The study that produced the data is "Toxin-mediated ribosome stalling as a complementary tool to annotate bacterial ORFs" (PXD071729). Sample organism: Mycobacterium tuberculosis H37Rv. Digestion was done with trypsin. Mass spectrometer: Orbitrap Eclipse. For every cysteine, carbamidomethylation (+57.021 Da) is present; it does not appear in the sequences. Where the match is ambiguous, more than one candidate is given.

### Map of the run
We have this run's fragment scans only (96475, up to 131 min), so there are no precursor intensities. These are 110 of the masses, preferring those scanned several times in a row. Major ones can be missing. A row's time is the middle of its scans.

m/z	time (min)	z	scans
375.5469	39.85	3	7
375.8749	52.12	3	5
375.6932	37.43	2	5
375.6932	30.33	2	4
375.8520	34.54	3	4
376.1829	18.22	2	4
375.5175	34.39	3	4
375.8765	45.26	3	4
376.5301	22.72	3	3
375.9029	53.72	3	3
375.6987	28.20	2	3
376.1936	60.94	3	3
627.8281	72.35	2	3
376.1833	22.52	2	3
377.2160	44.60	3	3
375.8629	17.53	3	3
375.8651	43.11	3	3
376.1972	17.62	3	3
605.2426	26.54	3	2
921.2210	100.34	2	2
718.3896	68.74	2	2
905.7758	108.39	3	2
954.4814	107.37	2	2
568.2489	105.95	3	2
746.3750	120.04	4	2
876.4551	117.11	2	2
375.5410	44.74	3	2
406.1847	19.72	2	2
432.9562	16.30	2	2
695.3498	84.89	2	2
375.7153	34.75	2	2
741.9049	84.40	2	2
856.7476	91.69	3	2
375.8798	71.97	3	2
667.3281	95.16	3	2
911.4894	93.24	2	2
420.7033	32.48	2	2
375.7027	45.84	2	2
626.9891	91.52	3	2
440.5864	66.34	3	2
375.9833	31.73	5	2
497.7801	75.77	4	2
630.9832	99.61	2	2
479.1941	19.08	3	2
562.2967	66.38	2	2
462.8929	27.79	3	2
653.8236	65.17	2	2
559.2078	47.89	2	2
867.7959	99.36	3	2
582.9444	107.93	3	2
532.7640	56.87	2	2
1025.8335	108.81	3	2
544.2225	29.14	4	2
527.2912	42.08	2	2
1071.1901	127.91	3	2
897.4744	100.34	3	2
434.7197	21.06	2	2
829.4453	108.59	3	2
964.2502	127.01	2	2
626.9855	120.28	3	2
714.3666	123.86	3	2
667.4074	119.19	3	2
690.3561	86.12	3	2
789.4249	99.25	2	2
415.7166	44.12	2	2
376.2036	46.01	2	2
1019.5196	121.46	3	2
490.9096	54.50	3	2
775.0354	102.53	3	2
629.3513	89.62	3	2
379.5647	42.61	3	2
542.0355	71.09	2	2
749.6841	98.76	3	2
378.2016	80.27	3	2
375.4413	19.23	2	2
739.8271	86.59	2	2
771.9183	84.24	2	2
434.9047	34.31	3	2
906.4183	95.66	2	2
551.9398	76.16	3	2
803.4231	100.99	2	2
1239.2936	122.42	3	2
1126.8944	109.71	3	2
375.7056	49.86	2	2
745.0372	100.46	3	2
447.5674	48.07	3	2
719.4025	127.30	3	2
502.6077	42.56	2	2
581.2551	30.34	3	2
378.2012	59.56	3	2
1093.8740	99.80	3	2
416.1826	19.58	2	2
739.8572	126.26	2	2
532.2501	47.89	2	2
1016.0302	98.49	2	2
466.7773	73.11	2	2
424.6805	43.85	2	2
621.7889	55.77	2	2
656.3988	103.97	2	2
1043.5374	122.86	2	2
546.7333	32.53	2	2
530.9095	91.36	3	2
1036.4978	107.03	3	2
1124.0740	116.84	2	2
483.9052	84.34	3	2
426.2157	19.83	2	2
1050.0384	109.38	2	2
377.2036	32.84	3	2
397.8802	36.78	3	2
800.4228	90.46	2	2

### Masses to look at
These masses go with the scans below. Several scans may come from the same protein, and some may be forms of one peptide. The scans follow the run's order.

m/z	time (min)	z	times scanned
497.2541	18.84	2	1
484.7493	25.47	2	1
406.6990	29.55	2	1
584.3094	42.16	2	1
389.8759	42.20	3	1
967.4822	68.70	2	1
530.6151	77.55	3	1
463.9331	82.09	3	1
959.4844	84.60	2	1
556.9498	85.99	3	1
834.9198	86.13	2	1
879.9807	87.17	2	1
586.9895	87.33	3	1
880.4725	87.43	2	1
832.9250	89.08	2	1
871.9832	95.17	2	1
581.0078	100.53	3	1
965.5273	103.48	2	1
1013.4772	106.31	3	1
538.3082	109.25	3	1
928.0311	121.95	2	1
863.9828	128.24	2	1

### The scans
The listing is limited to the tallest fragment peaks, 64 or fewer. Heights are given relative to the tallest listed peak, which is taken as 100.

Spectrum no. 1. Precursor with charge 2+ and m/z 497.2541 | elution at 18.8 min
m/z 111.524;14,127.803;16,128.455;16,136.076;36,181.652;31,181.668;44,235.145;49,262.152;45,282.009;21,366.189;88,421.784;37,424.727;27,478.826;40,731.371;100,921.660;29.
Peptide: YVPEKDSR
Certainty: about even
From: Flavin-dependent thymidylate synthase (thyX, P9WG57), if the peptide is right
Assigned peaks: 136.076 (immonium Y), 235.145 (a2), 262.152 (y2), 366.189 (y6^2+), 731.371 (y6)

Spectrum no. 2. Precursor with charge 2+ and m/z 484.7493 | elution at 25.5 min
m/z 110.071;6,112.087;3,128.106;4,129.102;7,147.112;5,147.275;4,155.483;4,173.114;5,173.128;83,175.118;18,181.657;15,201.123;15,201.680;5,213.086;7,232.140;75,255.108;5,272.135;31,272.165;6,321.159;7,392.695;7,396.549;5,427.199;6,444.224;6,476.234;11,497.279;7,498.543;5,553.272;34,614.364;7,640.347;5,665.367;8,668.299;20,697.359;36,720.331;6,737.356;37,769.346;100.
Peptide: RDPGVPDGR
Certainty: almost certain
From: Aspartate-semialdehyde dehydrogenase (asd, P9WNX5)
Assigned peaks: 112.087 (immonium R-NH3), 175.118 (y1), 232.140 (y2), 255.108 (b2-NH3), 272.135 (b2), 476.234 (precursor-NH3^2+), 697.359 (y7), 720.331 (b7-NH3), 737.356 (b7)

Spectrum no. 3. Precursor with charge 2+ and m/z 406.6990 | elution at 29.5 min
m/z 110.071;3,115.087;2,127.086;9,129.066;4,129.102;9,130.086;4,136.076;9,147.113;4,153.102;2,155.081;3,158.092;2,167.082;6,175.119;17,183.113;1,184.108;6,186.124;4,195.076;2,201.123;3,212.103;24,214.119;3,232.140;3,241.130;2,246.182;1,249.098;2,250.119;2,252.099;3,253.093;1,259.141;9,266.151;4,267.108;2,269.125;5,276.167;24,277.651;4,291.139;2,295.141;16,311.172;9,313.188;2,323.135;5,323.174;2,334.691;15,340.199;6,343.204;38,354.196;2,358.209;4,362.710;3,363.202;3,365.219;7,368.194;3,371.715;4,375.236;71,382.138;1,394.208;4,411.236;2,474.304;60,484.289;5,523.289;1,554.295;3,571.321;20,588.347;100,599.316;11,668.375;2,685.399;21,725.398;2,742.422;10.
Peptide: DPGVPDGR
Certainty: highly likely
From: Aspartate-semialdehyde dehydrogenase (asd, P9WNX5)
Assigned peaks: 158.092 (y1-NH3), 175.119 (y1), 195.076 (b2-H2O), 232.140 (y2), 252.099 (b3-H2O)
Probable second peptide in the scan: AGPNVVTR [z=2] - 129.066 (b2), 276.167 (y2), 375.236 (y3), 474.304 (y4), 588.347 (y5), 685.399 (y6), 742.422 (y7)

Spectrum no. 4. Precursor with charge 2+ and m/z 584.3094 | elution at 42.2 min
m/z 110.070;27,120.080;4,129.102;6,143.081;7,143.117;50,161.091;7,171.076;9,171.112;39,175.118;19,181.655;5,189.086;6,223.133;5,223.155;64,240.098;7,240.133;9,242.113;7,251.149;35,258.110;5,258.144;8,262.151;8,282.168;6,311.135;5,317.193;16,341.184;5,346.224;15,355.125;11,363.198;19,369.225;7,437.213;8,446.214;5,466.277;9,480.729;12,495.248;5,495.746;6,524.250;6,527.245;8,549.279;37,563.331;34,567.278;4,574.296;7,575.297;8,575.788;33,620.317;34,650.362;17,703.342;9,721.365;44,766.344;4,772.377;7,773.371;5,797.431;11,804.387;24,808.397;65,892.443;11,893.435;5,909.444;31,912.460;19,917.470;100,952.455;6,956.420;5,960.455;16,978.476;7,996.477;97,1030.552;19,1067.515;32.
Peptide: HILTEAADAAR
Certainty: almost certain
From: Flavin-dependent thymidylate synthase (thyX, P9WG57)
Assigned peaks: 110.070 (immonium H), 175.118 (y1), 223.155 (a2), 251.149 (b2), 258.110 (AAD internal), 317.193 (y3), 346.224 (b3-H2O), 574.296 (y6), 575.297 (precursor-H2O^2+), 703.342 (y7), 804.387 (y8), 917.470 (y9), 1030.552 (y10)
Probable second peptide in the scan: QQDFSPPPPR [z=2] - 369.225 (y3), 466.277 (y4), 563.331 (y5), 650.362 (y6), 797.431 (y7), 912.460 (y8)

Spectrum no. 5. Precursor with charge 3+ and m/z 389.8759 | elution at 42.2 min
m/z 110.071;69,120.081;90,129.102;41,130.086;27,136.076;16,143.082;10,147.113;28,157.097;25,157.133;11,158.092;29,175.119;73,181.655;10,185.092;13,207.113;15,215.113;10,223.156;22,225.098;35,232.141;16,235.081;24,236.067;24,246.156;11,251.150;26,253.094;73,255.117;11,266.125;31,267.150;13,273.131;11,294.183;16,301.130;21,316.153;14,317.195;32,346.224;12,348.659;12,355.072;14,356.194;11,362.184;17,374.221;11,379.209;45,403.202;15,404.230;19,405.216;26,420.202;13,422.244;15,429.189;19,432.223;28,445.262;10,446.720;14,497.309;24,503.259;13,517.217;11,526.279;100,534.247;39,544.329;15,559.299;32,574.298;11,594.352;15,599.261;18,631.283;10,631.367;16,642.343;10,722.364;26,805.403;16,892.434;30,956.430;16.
The same neutral mass as scan 4, at another charge and at about the same time. Shared peaks include scan 4's b2, y1, y3 and y6.
Peptide: HILTEAADAAR
Certainty: almost certain
From: Flavin-dependent thymidylate synthase (thyX, P9WG57)
Assigned peaks: 110.071 (immonium H), 158.092 (y1-NH3), 175.119 (y1), 223.156 (a2), 246.156 (y2), 251.150 (b2), 317.195 (y3), 346.224 (b3-H2O), 432.223 (y4), 503.259 (y5), 574.298 (y6)

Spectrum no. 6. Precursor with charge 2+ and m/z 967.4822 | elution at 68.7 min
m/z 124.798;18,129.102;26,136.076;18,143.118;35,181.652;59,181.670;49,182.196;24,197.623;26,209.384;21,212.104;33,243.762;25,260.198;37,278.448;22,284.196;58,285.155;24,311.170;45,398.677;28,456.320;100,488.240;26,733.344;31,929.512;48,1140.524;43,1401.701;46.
Peptide: GIIANPNCTTM[Oxidation]AAM[Oxidation]PVLK
Certainty: about even
From: Aspartate-semialdehyde dehydrogenase (asd, P9WNX5), if the peptide is right
Assigned peaks: 129.102 (y1-H2O), 143.118 (a2), 260.198 (y2), 284.196 (b3), 456.320 (y4), 733.344 (y13^2+), 929.512 (y9-CH4SO)

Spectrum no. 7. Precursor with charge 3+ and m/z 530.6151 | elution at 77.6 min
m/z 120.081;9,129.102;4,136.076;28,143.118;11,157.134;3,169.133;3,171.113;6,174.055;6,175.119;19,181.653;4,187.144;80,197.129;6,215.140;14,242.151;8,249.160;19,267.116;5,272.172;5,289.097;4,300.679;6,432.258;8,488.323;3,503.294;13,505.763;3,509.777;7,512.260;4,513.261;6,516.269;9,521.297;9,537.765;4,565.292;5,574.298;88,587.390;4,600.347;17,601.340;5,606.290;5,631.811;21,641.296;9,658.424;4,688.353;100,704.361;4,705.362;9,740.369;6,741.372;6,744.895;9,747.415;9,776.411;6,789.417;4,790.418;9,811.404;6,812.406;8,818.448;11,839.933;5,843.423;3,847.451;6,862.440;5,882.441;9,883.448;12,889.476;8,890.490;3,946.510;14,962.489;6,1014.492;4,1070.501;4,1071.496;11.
Peptide: TLLDERDFPASAVR
Certainty: almost certain
From: Aspartate-semialdehyde dehydrogenase (asd, P9WNX5)
Assigned peaks: 120.081 (immonium F), 143.118 (AV-CO internal), 171.113 (AV internal), 175.119 (y1), 187.144 (a2), 197.129 (b2-H2O), 215.140 (b2), 300.679 (y6^2+), 432.258 (y4), 503.294 (y5), 509.777 (y9^2+), 565.292 (y10-H2O^2+), 574.298 (y10^2+), 600.347 (y6), 631.811 (y11^2+), 688.353 (y12^2+), 744.895 (y13^2+), 747.415 (y7), 843.423 (b7), 862.440 (y8)
Probable second peptide in the scan: YLGAIGMAAVEAHER [z=3] - 512.260 (y4), 740.369 (y6), 811.404 (y7), 882.441 (y8), 1070.501 (y10)

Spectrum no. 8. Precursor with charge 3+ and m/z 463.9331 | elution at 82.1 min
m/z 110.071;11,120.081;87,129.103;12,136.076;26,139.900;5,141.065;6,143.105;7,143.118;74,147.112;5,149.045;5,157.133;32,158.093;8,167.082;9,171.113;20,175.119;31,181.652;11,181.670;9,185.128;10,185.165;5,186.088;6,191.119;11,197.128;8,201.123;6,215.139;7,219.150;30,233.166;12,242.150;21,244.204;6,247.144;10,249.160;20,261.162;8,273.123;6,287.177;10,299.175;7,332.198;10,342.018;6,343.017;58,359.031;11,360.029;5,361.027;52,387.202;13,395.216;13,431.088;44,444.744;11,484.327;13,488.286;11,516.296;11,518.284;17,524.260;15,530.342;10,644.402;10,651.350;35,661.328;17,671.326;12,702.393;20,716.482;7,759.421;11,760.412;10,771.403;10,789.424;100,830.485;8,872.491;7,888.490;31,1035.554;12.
Peptide: GLALFVSGDNLRK
Certainty: almost certain
From: Aspartate-semialdehyde dehydrogenase (asd, P9WNX5)
Assigned peaks: 120.081 (immonium F), 129.103 (y1-H2O), 143.118 (a2), 147.112 (y1), 171.113 (b2), 242.150 (b3), 332.198 (ALF internal), 395.216 (y7^2+), 444.744 (y8^2+), 518.284 (y9^2+), 530.342 (y4), 702.393 (y6), 771.403 (y7-H2O), 789.424 (y7), 888.490 (y8), 1035.554 (y9)

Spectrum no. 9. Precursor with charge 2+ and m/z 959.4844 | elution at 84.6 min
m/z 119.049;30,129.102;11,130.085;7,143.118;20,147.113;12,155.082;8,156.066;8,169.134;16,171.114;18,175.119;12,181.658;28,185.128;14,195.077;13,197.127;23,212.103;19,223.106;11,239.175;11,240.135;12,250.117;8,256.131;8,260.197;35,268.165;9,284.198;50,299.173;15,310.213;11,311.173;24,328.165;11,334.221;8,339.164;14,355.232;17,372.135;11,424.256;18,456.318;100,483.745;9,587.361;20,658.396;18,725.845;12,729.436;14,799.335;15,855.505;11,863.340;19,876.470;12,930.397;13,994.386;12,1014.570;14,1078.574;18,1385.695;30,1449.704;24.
Peptide: GIIANPNCTTM[Oxidation]AAMPVLK
Certainty: almost certain
From: Aspartate-semialdehyde dehydrogenase (asd, P9WNX5)
Assigned peaks: 129.102 (y1-H2O), 130.085 (y1-NH3), 143.118 (a2), 147.113 (y1), 169.134 (PV-CO internal), 171.114 (b2), 185.128 (IA internal), 197.127 (PV internal), 212.103 (NP internal), 260.197 (y2), 284.198 (b3), 299.173 (IAN internal), 310.213 (PVL internal), 355.232 (b4), 372.135 (PNC internal), 456.318 (y4), 587.361 (y5), 658.396 (y6), 729.436 (y7), 876.470 (y8), 1014.570 (y10-CH4SO), 1078.574 (y10), 1385.695 (y13-CH4SO), 1449.704 (y13)

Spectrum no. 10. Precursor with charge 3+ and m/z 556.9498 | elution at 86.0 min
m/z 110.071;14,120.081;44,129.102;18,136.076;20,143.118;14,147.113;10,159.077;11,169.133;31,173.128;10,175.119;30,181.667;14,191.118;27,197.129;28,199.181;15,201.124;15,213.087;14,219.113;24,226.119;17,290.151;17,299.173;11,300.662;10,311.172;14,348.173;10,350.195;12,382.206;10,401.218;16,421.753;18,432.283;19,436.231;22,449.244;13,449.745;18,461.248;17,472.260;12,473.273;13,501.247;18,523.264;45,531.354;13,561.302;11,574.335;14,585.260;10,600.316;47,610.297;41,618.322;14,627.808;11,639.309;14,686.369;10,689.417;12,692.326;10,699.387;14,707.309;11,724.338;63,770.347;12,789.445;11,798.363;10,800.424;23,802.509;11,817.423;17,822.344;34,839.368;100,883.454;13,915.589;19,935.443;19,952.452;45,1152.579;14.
Peptide: FAAAGVTVIDNSSAW[Trp->Kynurenin]R
Certainty: highly likely
From: Aspartate-semialdehyde dehydrogenase (asd, P9WNX5)
Assigned peaks: 120.081 (immonium F), 159.077 (SA internal), 173.128 (VT-CO internal), 175.119 (y1), 191.118 (a2), 201.124 (VT internal), 219.113 (b2), 290.151 (b3), 299.173 (AAGV internal), 436.231 (y3), 523.264 (y4), 600.316 (b7-H2O), 610.297 (y5), 618.322 (b7), 699.387 (b8-H2O), 707.309 (y6-NH3), 724.338 (y6), 822.344 (y7-NH3), 839.368 (y7), 952.452 (y8), 1152.579 (y10)

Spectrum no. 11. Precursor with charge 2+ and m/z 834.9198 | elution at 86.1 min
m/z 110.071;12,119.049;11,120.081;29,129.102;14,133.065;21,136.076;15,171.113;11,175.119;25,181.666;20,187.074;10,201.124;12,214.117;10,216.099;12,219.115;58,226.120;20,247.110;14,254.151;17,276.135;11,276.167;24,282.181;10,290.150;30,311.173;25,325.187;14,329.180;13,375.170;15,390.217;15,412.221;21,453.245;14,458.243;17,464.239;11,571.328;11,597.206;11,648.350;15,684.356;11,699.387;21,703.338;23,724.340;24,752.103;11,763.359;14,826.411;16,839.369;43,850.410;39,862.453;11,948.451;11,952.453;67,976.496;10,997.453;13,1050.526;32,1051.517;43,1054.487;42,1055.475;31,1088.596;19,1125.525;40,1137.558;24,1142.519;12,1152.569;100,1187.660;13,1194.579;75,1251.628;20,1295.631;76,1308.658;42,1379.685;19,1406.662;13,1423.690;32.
Same neutral mass as scan 10, in a different charge state and at about the same time. Recurring here: scan 10's b2, b3, y1, y6, y7, y8 and y10.
Peptide: FAAAGVTVIDNSSAW[Trp->Kynurenin]R
Certainty: highly likely
From: Aspartate-semialdehyde dehydrogenase (asd, P9WNX5)
Assigned peaks: 120.081 (immonium F), 175.119 (y1), 214.117 (AAA internal), 219.115 (b2), 290.150 (b3), 329.180 (AGVT internal), 699.387 (b8-H2O), 724.340 (y6), 826.411 (precursor-NH3^2+), 839.369 (y7), 952.453 (y8), 1051.517 (y9), 1152.569 (y10), 1251.628 (y11), 1308.658 (y12), 1379.685 (y13)

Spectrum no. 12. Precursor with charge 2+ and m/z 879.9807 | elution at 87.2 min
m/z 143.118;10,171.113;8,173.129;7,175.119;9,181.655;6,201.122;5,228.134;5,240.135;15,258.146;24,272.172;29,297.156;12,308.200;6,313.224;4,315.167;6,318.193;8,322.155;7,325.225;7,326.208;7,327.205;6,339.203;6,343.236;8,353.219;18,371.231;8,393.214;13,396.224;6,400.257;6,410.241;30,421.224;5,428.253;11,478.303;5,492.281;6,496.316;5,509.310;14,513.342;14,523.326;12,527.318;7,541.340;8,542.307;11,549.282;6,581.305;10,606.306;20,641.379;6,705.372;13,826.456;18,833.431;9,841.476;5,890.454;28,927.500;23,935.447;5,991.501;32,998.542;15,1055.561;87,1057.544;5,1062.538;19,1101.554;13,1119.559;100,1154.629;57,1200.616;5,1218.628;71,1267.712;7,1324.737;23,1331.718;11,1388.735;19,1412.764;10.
Peptide: GLSIGIVGATGQVGQVM[Oxidation]R
Certainty: almost certain
From: Aspartate-semialdehyde dehydrogenase (asd, P9WNX5)
Assigned peaks: 143.118 (a2), 171.113 (b2), 173.129 (LS-CO internal), 175.119 (y1), 201.122 (LS internal), 228.134 (QV internal), 240.135 (b3-H2O), 258.146 (b3), 322.155 (y2), 327.205 (GIVG internal), 343.236 (a4), 353.219 (b4-H2O), 371.231 (b4), 400.257 (a5), 410.241 (b5-H2O), 421.224 (y3), 428.253 (b5), 513.342 (a6), 523.326 (b6-H2O), 541.340 (b6), 542.307 (y5-CH4SO), 549.282 (y4), 606.306 (y5), 705.372 (y6), 826.456 (y8-CH4SO), 833.431 (y7), 890.454 (y8), 927.500 (y9-CH4SO), 991.501 (y9), 998.542 (y10-CH4SO), 1055.561 (y11-CH4SO), 1062.538 (y10), 1101.554 (y11-H2O), 1119.559 (y11), 1154.629 (y12-CH4SO), 1200.616 (y12-H2O), 1218.628 (y12), 1267.712 (y13-CH4SO), 1324.737 (y14-CH4SO), 1331.718 (y13), 1388.735 (y14)

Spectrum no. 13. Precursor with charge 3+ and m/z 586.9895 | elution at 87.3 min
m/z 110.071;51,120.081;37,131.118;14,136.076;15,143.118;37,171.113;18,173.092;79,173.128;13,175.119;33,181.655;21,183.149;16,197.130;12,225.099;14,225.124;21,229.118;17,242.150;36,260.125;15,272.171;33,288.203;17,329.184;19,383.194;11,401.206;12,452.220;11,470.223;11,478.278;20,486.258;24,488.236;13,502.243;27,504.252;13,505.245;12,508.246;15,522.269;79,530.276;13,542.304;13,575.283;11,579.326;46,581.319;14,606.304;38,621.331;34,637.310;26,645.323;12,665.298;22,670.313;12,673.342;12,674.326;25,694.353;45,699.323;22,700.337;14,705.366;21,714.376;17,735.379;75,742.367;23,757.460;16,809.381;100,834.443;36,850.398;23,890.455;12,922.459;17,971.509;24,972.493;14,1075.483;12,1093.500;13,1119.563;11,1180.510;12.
Same neutral mass as scan 12, at another charge and at about the same time. The peaks in common include that scan's b2, y1, y5, y6, y8 and y11.
Peptide: GLSIGIVGATGQVGQVM[Oxidation]R
Certainty: highly likely
From: Aspartate-semialdehyde dehydrogenase (asd, P9WNX5)
Assigned peaks: 143.118 (a2), 171.113 (b2), 175.119 (y1), 542.304 (y5-CH4SO), 581.319 (precursor-NH3^3+), 606.304 (y5), 705.366 (y6), 890.455 (y8), 1119.563 (y11)

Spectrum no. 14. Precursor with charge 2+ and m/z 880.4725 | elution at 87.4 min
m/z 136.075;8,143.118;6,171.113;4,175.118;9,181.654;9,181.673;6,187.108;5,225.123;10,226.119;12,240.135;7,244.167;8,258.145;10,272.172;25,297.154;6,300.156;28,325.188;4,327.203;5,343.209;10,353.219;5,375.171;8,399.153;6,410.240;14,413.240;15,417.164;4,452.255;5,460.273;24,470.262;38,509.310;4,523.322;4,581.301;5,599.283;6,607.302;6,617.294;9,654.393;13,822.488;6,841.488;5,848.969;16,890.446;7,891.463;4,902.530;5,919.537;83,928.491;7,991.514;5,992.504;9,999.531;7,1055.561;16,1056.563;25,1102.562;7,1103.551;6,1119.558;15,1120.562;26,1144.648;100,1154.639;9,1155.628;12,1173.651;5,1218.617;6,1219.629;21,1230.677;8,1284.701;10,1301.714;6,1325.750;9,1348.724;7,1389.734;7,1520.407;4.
Peptide: no confident match

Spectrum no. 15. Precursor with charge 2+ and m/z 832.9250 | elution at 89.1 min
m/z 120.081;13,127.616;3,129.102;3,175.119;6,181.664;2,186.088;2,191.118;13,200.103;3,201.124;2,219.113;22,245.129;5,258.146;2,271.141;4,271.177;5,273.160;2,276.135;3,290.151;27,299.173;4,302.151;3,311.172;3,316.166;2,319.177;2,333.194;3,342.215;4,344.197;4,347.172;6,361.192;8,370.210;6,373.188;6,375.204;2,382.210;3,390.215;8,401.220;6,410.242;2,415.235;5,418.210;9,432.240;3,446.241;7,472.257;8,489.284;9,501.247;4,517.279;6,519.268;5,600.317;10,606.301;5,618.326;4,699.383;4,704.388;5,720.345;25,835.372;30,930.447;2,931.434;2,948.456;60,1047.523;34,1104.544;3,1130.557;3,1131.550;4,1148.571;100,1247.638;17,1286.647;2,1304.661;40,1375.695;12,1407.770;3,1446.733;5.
Compared with scan 11, the neutral mass is about 3.99 Da lighter. The peaks in common include scan 11's b2, b3 and y1. Moved by the same mass: that scan's y6 to 720.345, y7 to 835.372, y8 to 948.456, y9 to 1047.523, y10 to 1148.571.
Peptide: FAAAGVTVIDNSSAWR
Certainty: almost certain
From: Aspartate-semialdehyde dehydrogenase (asd, P9WNX5)
Assigned peaks: 120.081 (immonium F), 175.119 (y1), 191.118 (a2), 200.103 (AAG internal), 201.124 (VT internal), 219.113 (b2), 258.146 (GVT internal), 271.141 (AAAG internal), 290.151 (b3), 299.173 (AAGV internal), 333.194 (a4), 361.192 (b4), 390.215 (a5), 418.210 (b5), 432.240 (y3), 489.284 (a6), 517.279 (b6), 519.268 (y4), 600.317 (b7-H2O), 606.301 (y5), 618.326 (b7), 699.383 (b8-H2O), 720.345 (y6), 835.372 (y7), 930.447 (y8-H2O), 931.434 (y8-NH3), 948.456 (y8), 1047.523 (y9), 1130.557 (y10-H2O), 1131.550 (y10-NH3), 1148.571 (y10), 1247.638 (y11), 1286.647 (b14-H2O), 1304.661 (b14), 1375.695 (y13), 1446.733 (y14)

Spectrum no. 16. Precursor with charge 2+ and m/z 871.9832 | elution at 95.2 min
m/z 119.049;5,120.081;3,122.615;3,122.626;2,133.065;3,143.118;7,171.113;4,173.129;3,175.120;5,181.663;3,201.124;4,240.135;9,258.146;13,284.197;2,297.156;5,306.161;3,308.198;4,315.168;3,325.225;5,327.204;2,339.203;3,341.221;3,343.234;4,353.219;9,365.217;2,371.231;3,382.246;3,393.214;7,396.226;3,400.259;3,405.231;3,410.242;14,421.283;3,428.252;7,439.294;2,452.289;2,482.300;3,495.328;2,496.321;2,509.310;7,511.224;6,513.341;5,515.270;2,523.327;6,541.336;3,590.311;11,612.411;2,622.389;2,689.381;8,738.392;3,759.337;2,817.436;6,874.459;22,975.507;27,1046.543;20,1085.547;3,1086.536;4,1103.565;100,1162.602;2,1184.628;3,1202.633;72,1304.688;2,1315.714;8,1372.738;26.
Compared with scan 13, this peptide measures about 15.99 Da lighter. Shared peaks include scan 13's b2 and y1. Moved by the same mass: scan 13's y5 to 590.311, y6 to 689.381, y8 to 874.459, y11 to 1103.565.
Peptide: GLSIGIVGATGQVGQVMR
Certainty: almost certain
From: Aspartate-semialdehyde dehydrogenase (asd, P9WNX5)
Assigned peaks: 143.118 (a2), 171.113 (b2), 173.129 (LS-CO internal), 175.120 (y1), 201.124 (LS internal), 240.135 (b3-H2O), 258.146 (b3), 284.197 (IGI internal), 306.161 (y2), 327.204 (GIVG internal), 341.221 (IVGA internal), 343.234 (a4), 353.219 (b4-H2O), 371.231 (b4), 400.259 (a5), 405.231 (y3), 410.242 (b5-H2O), 428.252 (b5), 513.341 (a6), 523.327 (b6-H2O), 541.336 (b6), 590.311 (y5), 622.389 (b7-H2O), 689.381 (y6), 817.436 (y7), 874.459 (y8), 975.507 (y9), 1046.543 (y10), 1085.547 (y11-H2O), 1086.536 (y11-NH3), 1103.565 (y11), 1184.628 (y12-H2O), 1202.633 (y12), 1315.714 (y13), 1372.738 (y14)

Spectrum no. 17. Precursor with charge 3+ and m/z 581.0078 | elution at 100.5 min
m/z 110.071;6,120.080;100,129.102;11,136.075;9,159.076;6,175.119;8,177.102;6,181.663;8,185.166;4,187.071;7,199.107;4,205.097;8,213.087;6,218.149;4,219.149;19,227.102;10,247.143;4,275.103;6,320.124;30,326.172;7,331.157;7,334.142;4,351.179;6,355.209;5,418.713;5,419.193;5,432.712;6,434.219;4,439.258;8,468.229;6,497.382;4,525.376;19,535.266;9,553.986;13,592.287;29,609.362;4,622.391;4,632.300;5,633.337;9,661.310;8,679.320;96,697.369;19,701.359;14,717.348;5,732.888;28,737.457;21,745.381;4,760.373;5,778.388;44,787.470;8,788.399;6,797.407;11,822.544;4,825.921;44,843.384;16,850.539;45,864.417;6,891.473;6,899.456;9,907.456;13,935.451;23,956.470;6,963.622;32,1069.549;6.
Peptide: KILGIPDLLVSGTCVR
Certainty: almost certain
From: Aspartate-semialdehyde dehydrogenase (asd, P9WNX5)
Assigned peaks: 175.119 (y1), 326.172 (IPD internal), 331.157 (y6-H2O^2+), 434.219 (y3), 439.258 (IPDL internal), 497.382 (a5), 525.376 (b5), 535.266 (y4), 592.287 (y5), 661.310 (y6-H2O), 679.320 (y6), 737.457 (b7), 760.373 (y7-H2O), 778.388 (y7), 822.544 (a8), 850.539 (b8), 891.473 (y8), 963.622 (b9)

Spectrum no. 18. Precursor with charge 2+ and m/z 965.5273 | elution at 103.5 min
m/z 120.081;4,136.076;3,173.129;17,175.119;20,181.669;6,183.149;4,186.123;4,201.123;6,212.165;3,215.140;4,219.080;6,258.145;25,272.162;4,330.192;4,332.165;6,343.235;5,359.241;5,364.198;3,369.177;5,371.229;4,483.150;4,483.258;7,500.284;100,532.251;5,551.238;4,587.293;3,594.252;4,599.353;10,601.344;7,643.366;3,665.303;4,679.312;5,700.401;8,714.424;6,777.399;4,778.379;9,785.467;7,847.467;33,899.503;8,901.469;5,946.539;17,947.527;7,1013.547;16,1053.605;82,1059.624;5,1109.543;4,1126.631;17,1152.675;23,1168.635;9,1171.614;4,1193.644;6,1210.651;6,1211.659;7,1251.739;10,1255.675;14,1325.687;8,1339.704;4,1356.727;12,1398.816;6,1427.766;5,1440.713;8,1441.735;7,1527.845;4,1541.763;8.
Peptide: AM[Oxidation]IAEFVVPIVTPASAAAR
Certainty: highly likely
From: Uncharacterized HTH-type transcriptional regulator Rv1255c (Rv1255c, P9WMD5)
Assigned peaks: 120.081 (immonium F), 175.119 (y1), 219.080 (b2), 332.165 (b3), 532.251 (b5), 679.312 (b6), 778.379 (b7), 1053.605 (y11), 1152.675 (y12), 1168.635 (b11-H2O), 1251.739 (y13), 1398.816 (y14), 1527.845 (y15)

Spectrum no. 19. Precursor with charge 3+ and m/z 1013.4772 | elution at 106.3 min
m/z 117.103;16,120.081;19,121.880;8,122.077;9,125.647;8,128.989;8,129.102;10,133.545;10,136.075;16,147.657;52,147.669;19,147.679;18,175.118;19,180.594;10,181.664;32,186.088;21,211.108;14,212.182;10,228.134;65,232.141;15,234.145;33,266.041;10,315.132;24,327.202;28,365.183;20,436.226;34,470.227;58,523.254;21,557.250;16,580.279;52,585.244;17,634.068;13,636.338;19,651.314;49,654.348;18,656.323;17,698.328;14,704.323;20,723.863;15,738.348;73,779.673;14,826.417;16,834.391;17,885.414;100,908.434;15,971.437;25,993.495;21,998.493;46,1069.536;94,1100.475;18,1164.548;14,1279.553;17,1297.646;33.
Peptide: GQEIEVEDAETADPSGLDIALFSAGSAMSK
Certainty: almost certain
From: Aspartate-semialdehyde dehydrogenase (asd, P9WNX5)
Assigned peaks: 120.081 (immonium F), 129.102 (y1-H2O), 186.088 (b2), 234.145 (y2), 315.132 (b3), 365.183 (y3), 436.226 (y4), 470.227 (PSGLD internal), 523.254 (y5), 557.250 (b5), 580.279 (y6), 651.314 (y7), 656.323 (b6), 738.348 (y8), 826.417 (y17^2+), 885.414 (y9), 971.437 (b9), 998.493 (y10), 1069.536 (y11), 1100.475 (b10), 1297.646 (y13)

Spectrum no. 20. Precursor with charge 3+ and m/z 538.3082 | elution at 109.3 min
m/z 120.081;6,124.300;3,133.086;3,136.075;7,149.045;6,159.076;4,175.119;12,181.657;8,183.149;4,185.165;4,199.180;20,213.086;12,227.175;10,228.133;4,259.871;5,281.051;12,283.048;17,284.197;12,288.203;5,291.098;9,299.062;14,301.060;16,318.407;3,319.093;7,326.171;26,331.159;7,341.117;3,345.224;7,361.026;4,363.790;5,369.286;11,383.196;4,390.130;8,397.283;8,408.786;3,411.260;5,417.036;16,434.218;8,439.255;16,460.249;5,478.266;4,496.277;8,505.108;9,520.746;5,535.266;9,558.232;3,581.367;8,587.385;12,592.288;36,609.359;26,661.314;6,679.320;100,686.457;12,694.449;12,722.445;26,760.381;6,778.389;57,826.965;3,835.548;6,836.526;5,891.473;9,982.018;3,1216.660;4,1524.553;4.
Relative to scan 17, this peptide measures about 128.10 Da lighter. The peaks in common include scan 17's y1, y3, y4, y5, y6, y7 and y8. Moved by the same mass: that scan's b5 to 397.283 (b4 here), b7 to 609.359 (b6 here), b8 to 722.445 (b7 here).
Peptide: ILGIPDLLVSGTCVR
Certainty: almost certain
From: Aspartate-semialdehyde dehydrogenase (asd, P9WNX5)
Assigned peaks: 159.076 (GT internal), 175.119 (y1), 199.180 (a2), 213.086 (PD internal), 227.175 (b2), 284.197 (b3), 326.171 (IPD internal), 331.159 (y6-H2O^2+), 369.286 (a4), 397.283 (b4), 434.218 (y3), 439.255 (IPDL internal), 535.266 (y4), 581.367 (a6), 592.288 (y5), 609.359 (b6), 661.314 (y6-H2O), 679.320 (y6), 694.449 (a7), 722.445 (b7), 760.381 (y7-H2O), 778.389 (y7), 891.473 (y8)

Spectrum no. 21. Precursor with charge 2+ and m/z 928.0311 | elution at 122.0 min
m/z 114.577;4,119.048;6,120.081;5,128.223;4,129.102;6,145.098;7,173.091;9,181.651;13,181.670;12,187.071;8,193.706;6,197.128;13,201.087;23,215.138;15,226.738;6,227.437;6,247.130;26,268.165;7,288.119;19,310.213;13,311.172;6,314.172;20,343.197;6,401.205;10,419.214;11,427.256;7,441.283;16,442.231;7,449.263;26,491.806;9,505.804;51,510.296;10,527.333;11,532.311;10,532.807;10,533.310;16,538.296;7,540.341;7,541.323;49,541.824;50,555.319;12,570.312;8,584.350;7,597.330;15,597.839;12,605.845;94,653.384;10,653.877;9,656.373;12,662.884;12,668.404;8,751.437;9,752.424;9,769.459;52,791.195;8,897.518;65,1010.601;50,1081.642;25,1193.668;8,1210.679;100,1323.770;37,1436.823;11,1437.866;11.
Peptide: KGAALNTIQIAELLTADL
Certainty: almost certain
From: Aspartate-semialdehyde dehydrogenase (asd, P9WNX5)
Assigned peaks: 145.098 (TA-CO internal), 173.091 (TA internal), 187.071 (AD internal), 197.128 (TI-H2O internal), 201.087 (AE internal), 215.138 (TI internal), 247.130 (y2), 288.119 (TAD internal), 311.172 (b4-NH3), 314.172 (IAE internal), 343.197 (TIQ internal), 401.205 (y4-H2O), 419.214 (y4), 427.256 (IAEL internal), 441.283 (b5), 442.231 (QIAE internal), 449.263 (b9^2+), 505.804 (b10^2+), 532.807 (b11-NH3^2+), 538.296 (b6-NH3), 541.323 (b11^2+), 541.824 (b11^2+ M+1), 597.330 (b12-NH3^2+), 605.845 (b12^2+), 653.384 (b13-H2O^2+), 653.877 (b13-NH3^2+), 656.373 (b7), 769.459 (b8), 897.518 (b9), 1010.601 (b10), 1081.642 (b11), 1210.679 (b12), 1323.770 (b13)

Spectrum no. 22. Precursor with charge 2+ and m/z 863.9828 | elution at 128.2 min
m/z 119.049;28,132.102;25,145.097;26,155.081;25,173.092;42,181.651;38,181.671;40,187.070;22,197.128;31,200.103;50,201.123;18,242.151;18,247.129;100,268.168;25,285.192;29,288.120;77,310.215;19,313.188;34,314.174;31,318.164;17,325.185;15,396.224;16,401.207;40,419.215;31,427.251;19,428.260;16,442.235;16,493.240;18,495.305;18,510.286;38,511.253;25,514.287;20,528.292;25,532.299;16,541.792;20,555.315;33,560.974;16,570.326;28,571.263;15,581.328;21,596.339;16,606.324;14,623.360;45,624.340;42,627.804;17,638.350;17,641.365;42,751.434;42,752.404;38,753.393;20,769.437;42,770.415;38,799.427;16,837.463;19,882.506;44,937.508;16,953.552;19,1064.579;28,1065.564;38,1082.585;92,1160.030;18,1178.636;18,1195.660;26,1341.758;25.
Against scan 21, the neutral mass is about 128.10 Da lighter. Shared peaks include that scan's y2 and y4. Shifted by that mass: scan 21's b5 to 313.188 (b4 here), b8 to 641.365 (b7 here), b10 to 882.506 (b9 here), b11 to 953.552 (b10 here), b12 to 1082.585 (b11 here).
Peptide: GAALNTIQIAELLTADL
Certainty: almost certain
From: Aspartate-semialdehyde dehydrogenase (asd, P9WNX5)
Assigned peaks: 132.102 (y1), 145.097 (TA-CO internal), 155.081 (TA-H2O internal), 173.092 (TA internal), 187.070 (AD internal), 200.103 (b3), 242.151 (IQ internal), 247.129 (y2), 285.192 (a4), 288.120 (TAD internal), 313.188 (b4), 314.174 (IAE internal), 318.164 (y3), 401.207 (y4-H2O), 419.215 (y4), 511.253 (b6-NH3), 514.287 (y5-H2O), 532.299 (y5), 623.360 (b7-H2O), 624.340 (b7-NH3), 641.365 (b7), 752.404 (b8-NH3), 882.506 (b9), 953.552 (b10), 1064.579 (b11-H2O), 1065.564 (b11-NH3), 1082.585 (b11), 1178.636 (b12-NH3), 1195.660 (b12)

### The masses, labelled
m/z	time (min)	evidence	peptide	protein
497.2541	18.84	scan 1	YVPEKDSR (uncertain)	thyX, if the peptide is right
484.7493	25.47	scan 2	RDPGVPDGR	asd
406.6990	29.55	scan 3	DPGVPDGR	asd
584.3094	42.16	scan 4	HILTEAADAAR	thyX
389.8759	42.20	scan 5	HILTEAADAAR	thyX
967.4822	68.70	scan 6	GIIANPNCTTM[Oxidation]AAM[Oxidation]PVLK (uncertain)	asd, if the peptide is right
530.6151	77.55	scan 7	TLLDERDFPASAVR	asd
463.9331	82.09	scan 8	GLALFVSGDNLRK	asd
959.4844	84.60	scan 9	GIIANPNCTTM[Oxidation]AAMPVLK	asd
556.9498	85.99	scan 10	FAAAGVTVIDNSSAW[Trp->Kynurenin]R	asd
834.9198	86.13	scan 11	FAAAGVTVIDNSSAW[Trp->Kynurenin]R	asd
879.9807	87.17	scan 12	GLSIGIVGATGQVGQVM[Oxidation]R	asd
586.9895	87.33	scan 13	GLSIGIVGATGQVGQVM[Oxidation]R	asd
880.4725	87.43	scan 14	unknown	-
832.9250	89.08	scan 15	FAAAGVTVIDNSSAWR	asd
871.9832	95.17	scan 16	GLSIGIVGATGQVGQVMR	asd
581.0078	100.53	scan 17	KILGIPDLLVSGTCVR	asd
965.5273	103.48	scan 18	AM[Oxidation]IAEFVVPIVTPASAAAR	Rv1255c
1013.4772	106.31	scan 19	GQEIEVEDAETADPSGLDIALFSAGSAMSK	asd
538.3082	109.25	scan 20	ILGIPDLLVSGTCVR	asd
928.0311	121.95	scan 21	KGAALNTIQIAELLTADL	asd
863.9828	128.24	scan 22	GAALNTIQIAELLTADL	asd

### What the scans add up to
- Scans 2, 3, 7, 8, 9, 10, 11, 12, 13, 15, 16, 17, 19, 20, 21 and 22: 12 peptides of Aspartate-semialdehyde dehydrogenase (asd, P9WNX5). These scans cover residues 2-33, 49-78, 84-99, 123-140, 234-249 and 307-345 of its 345 residues. Scan 6 may belong here too.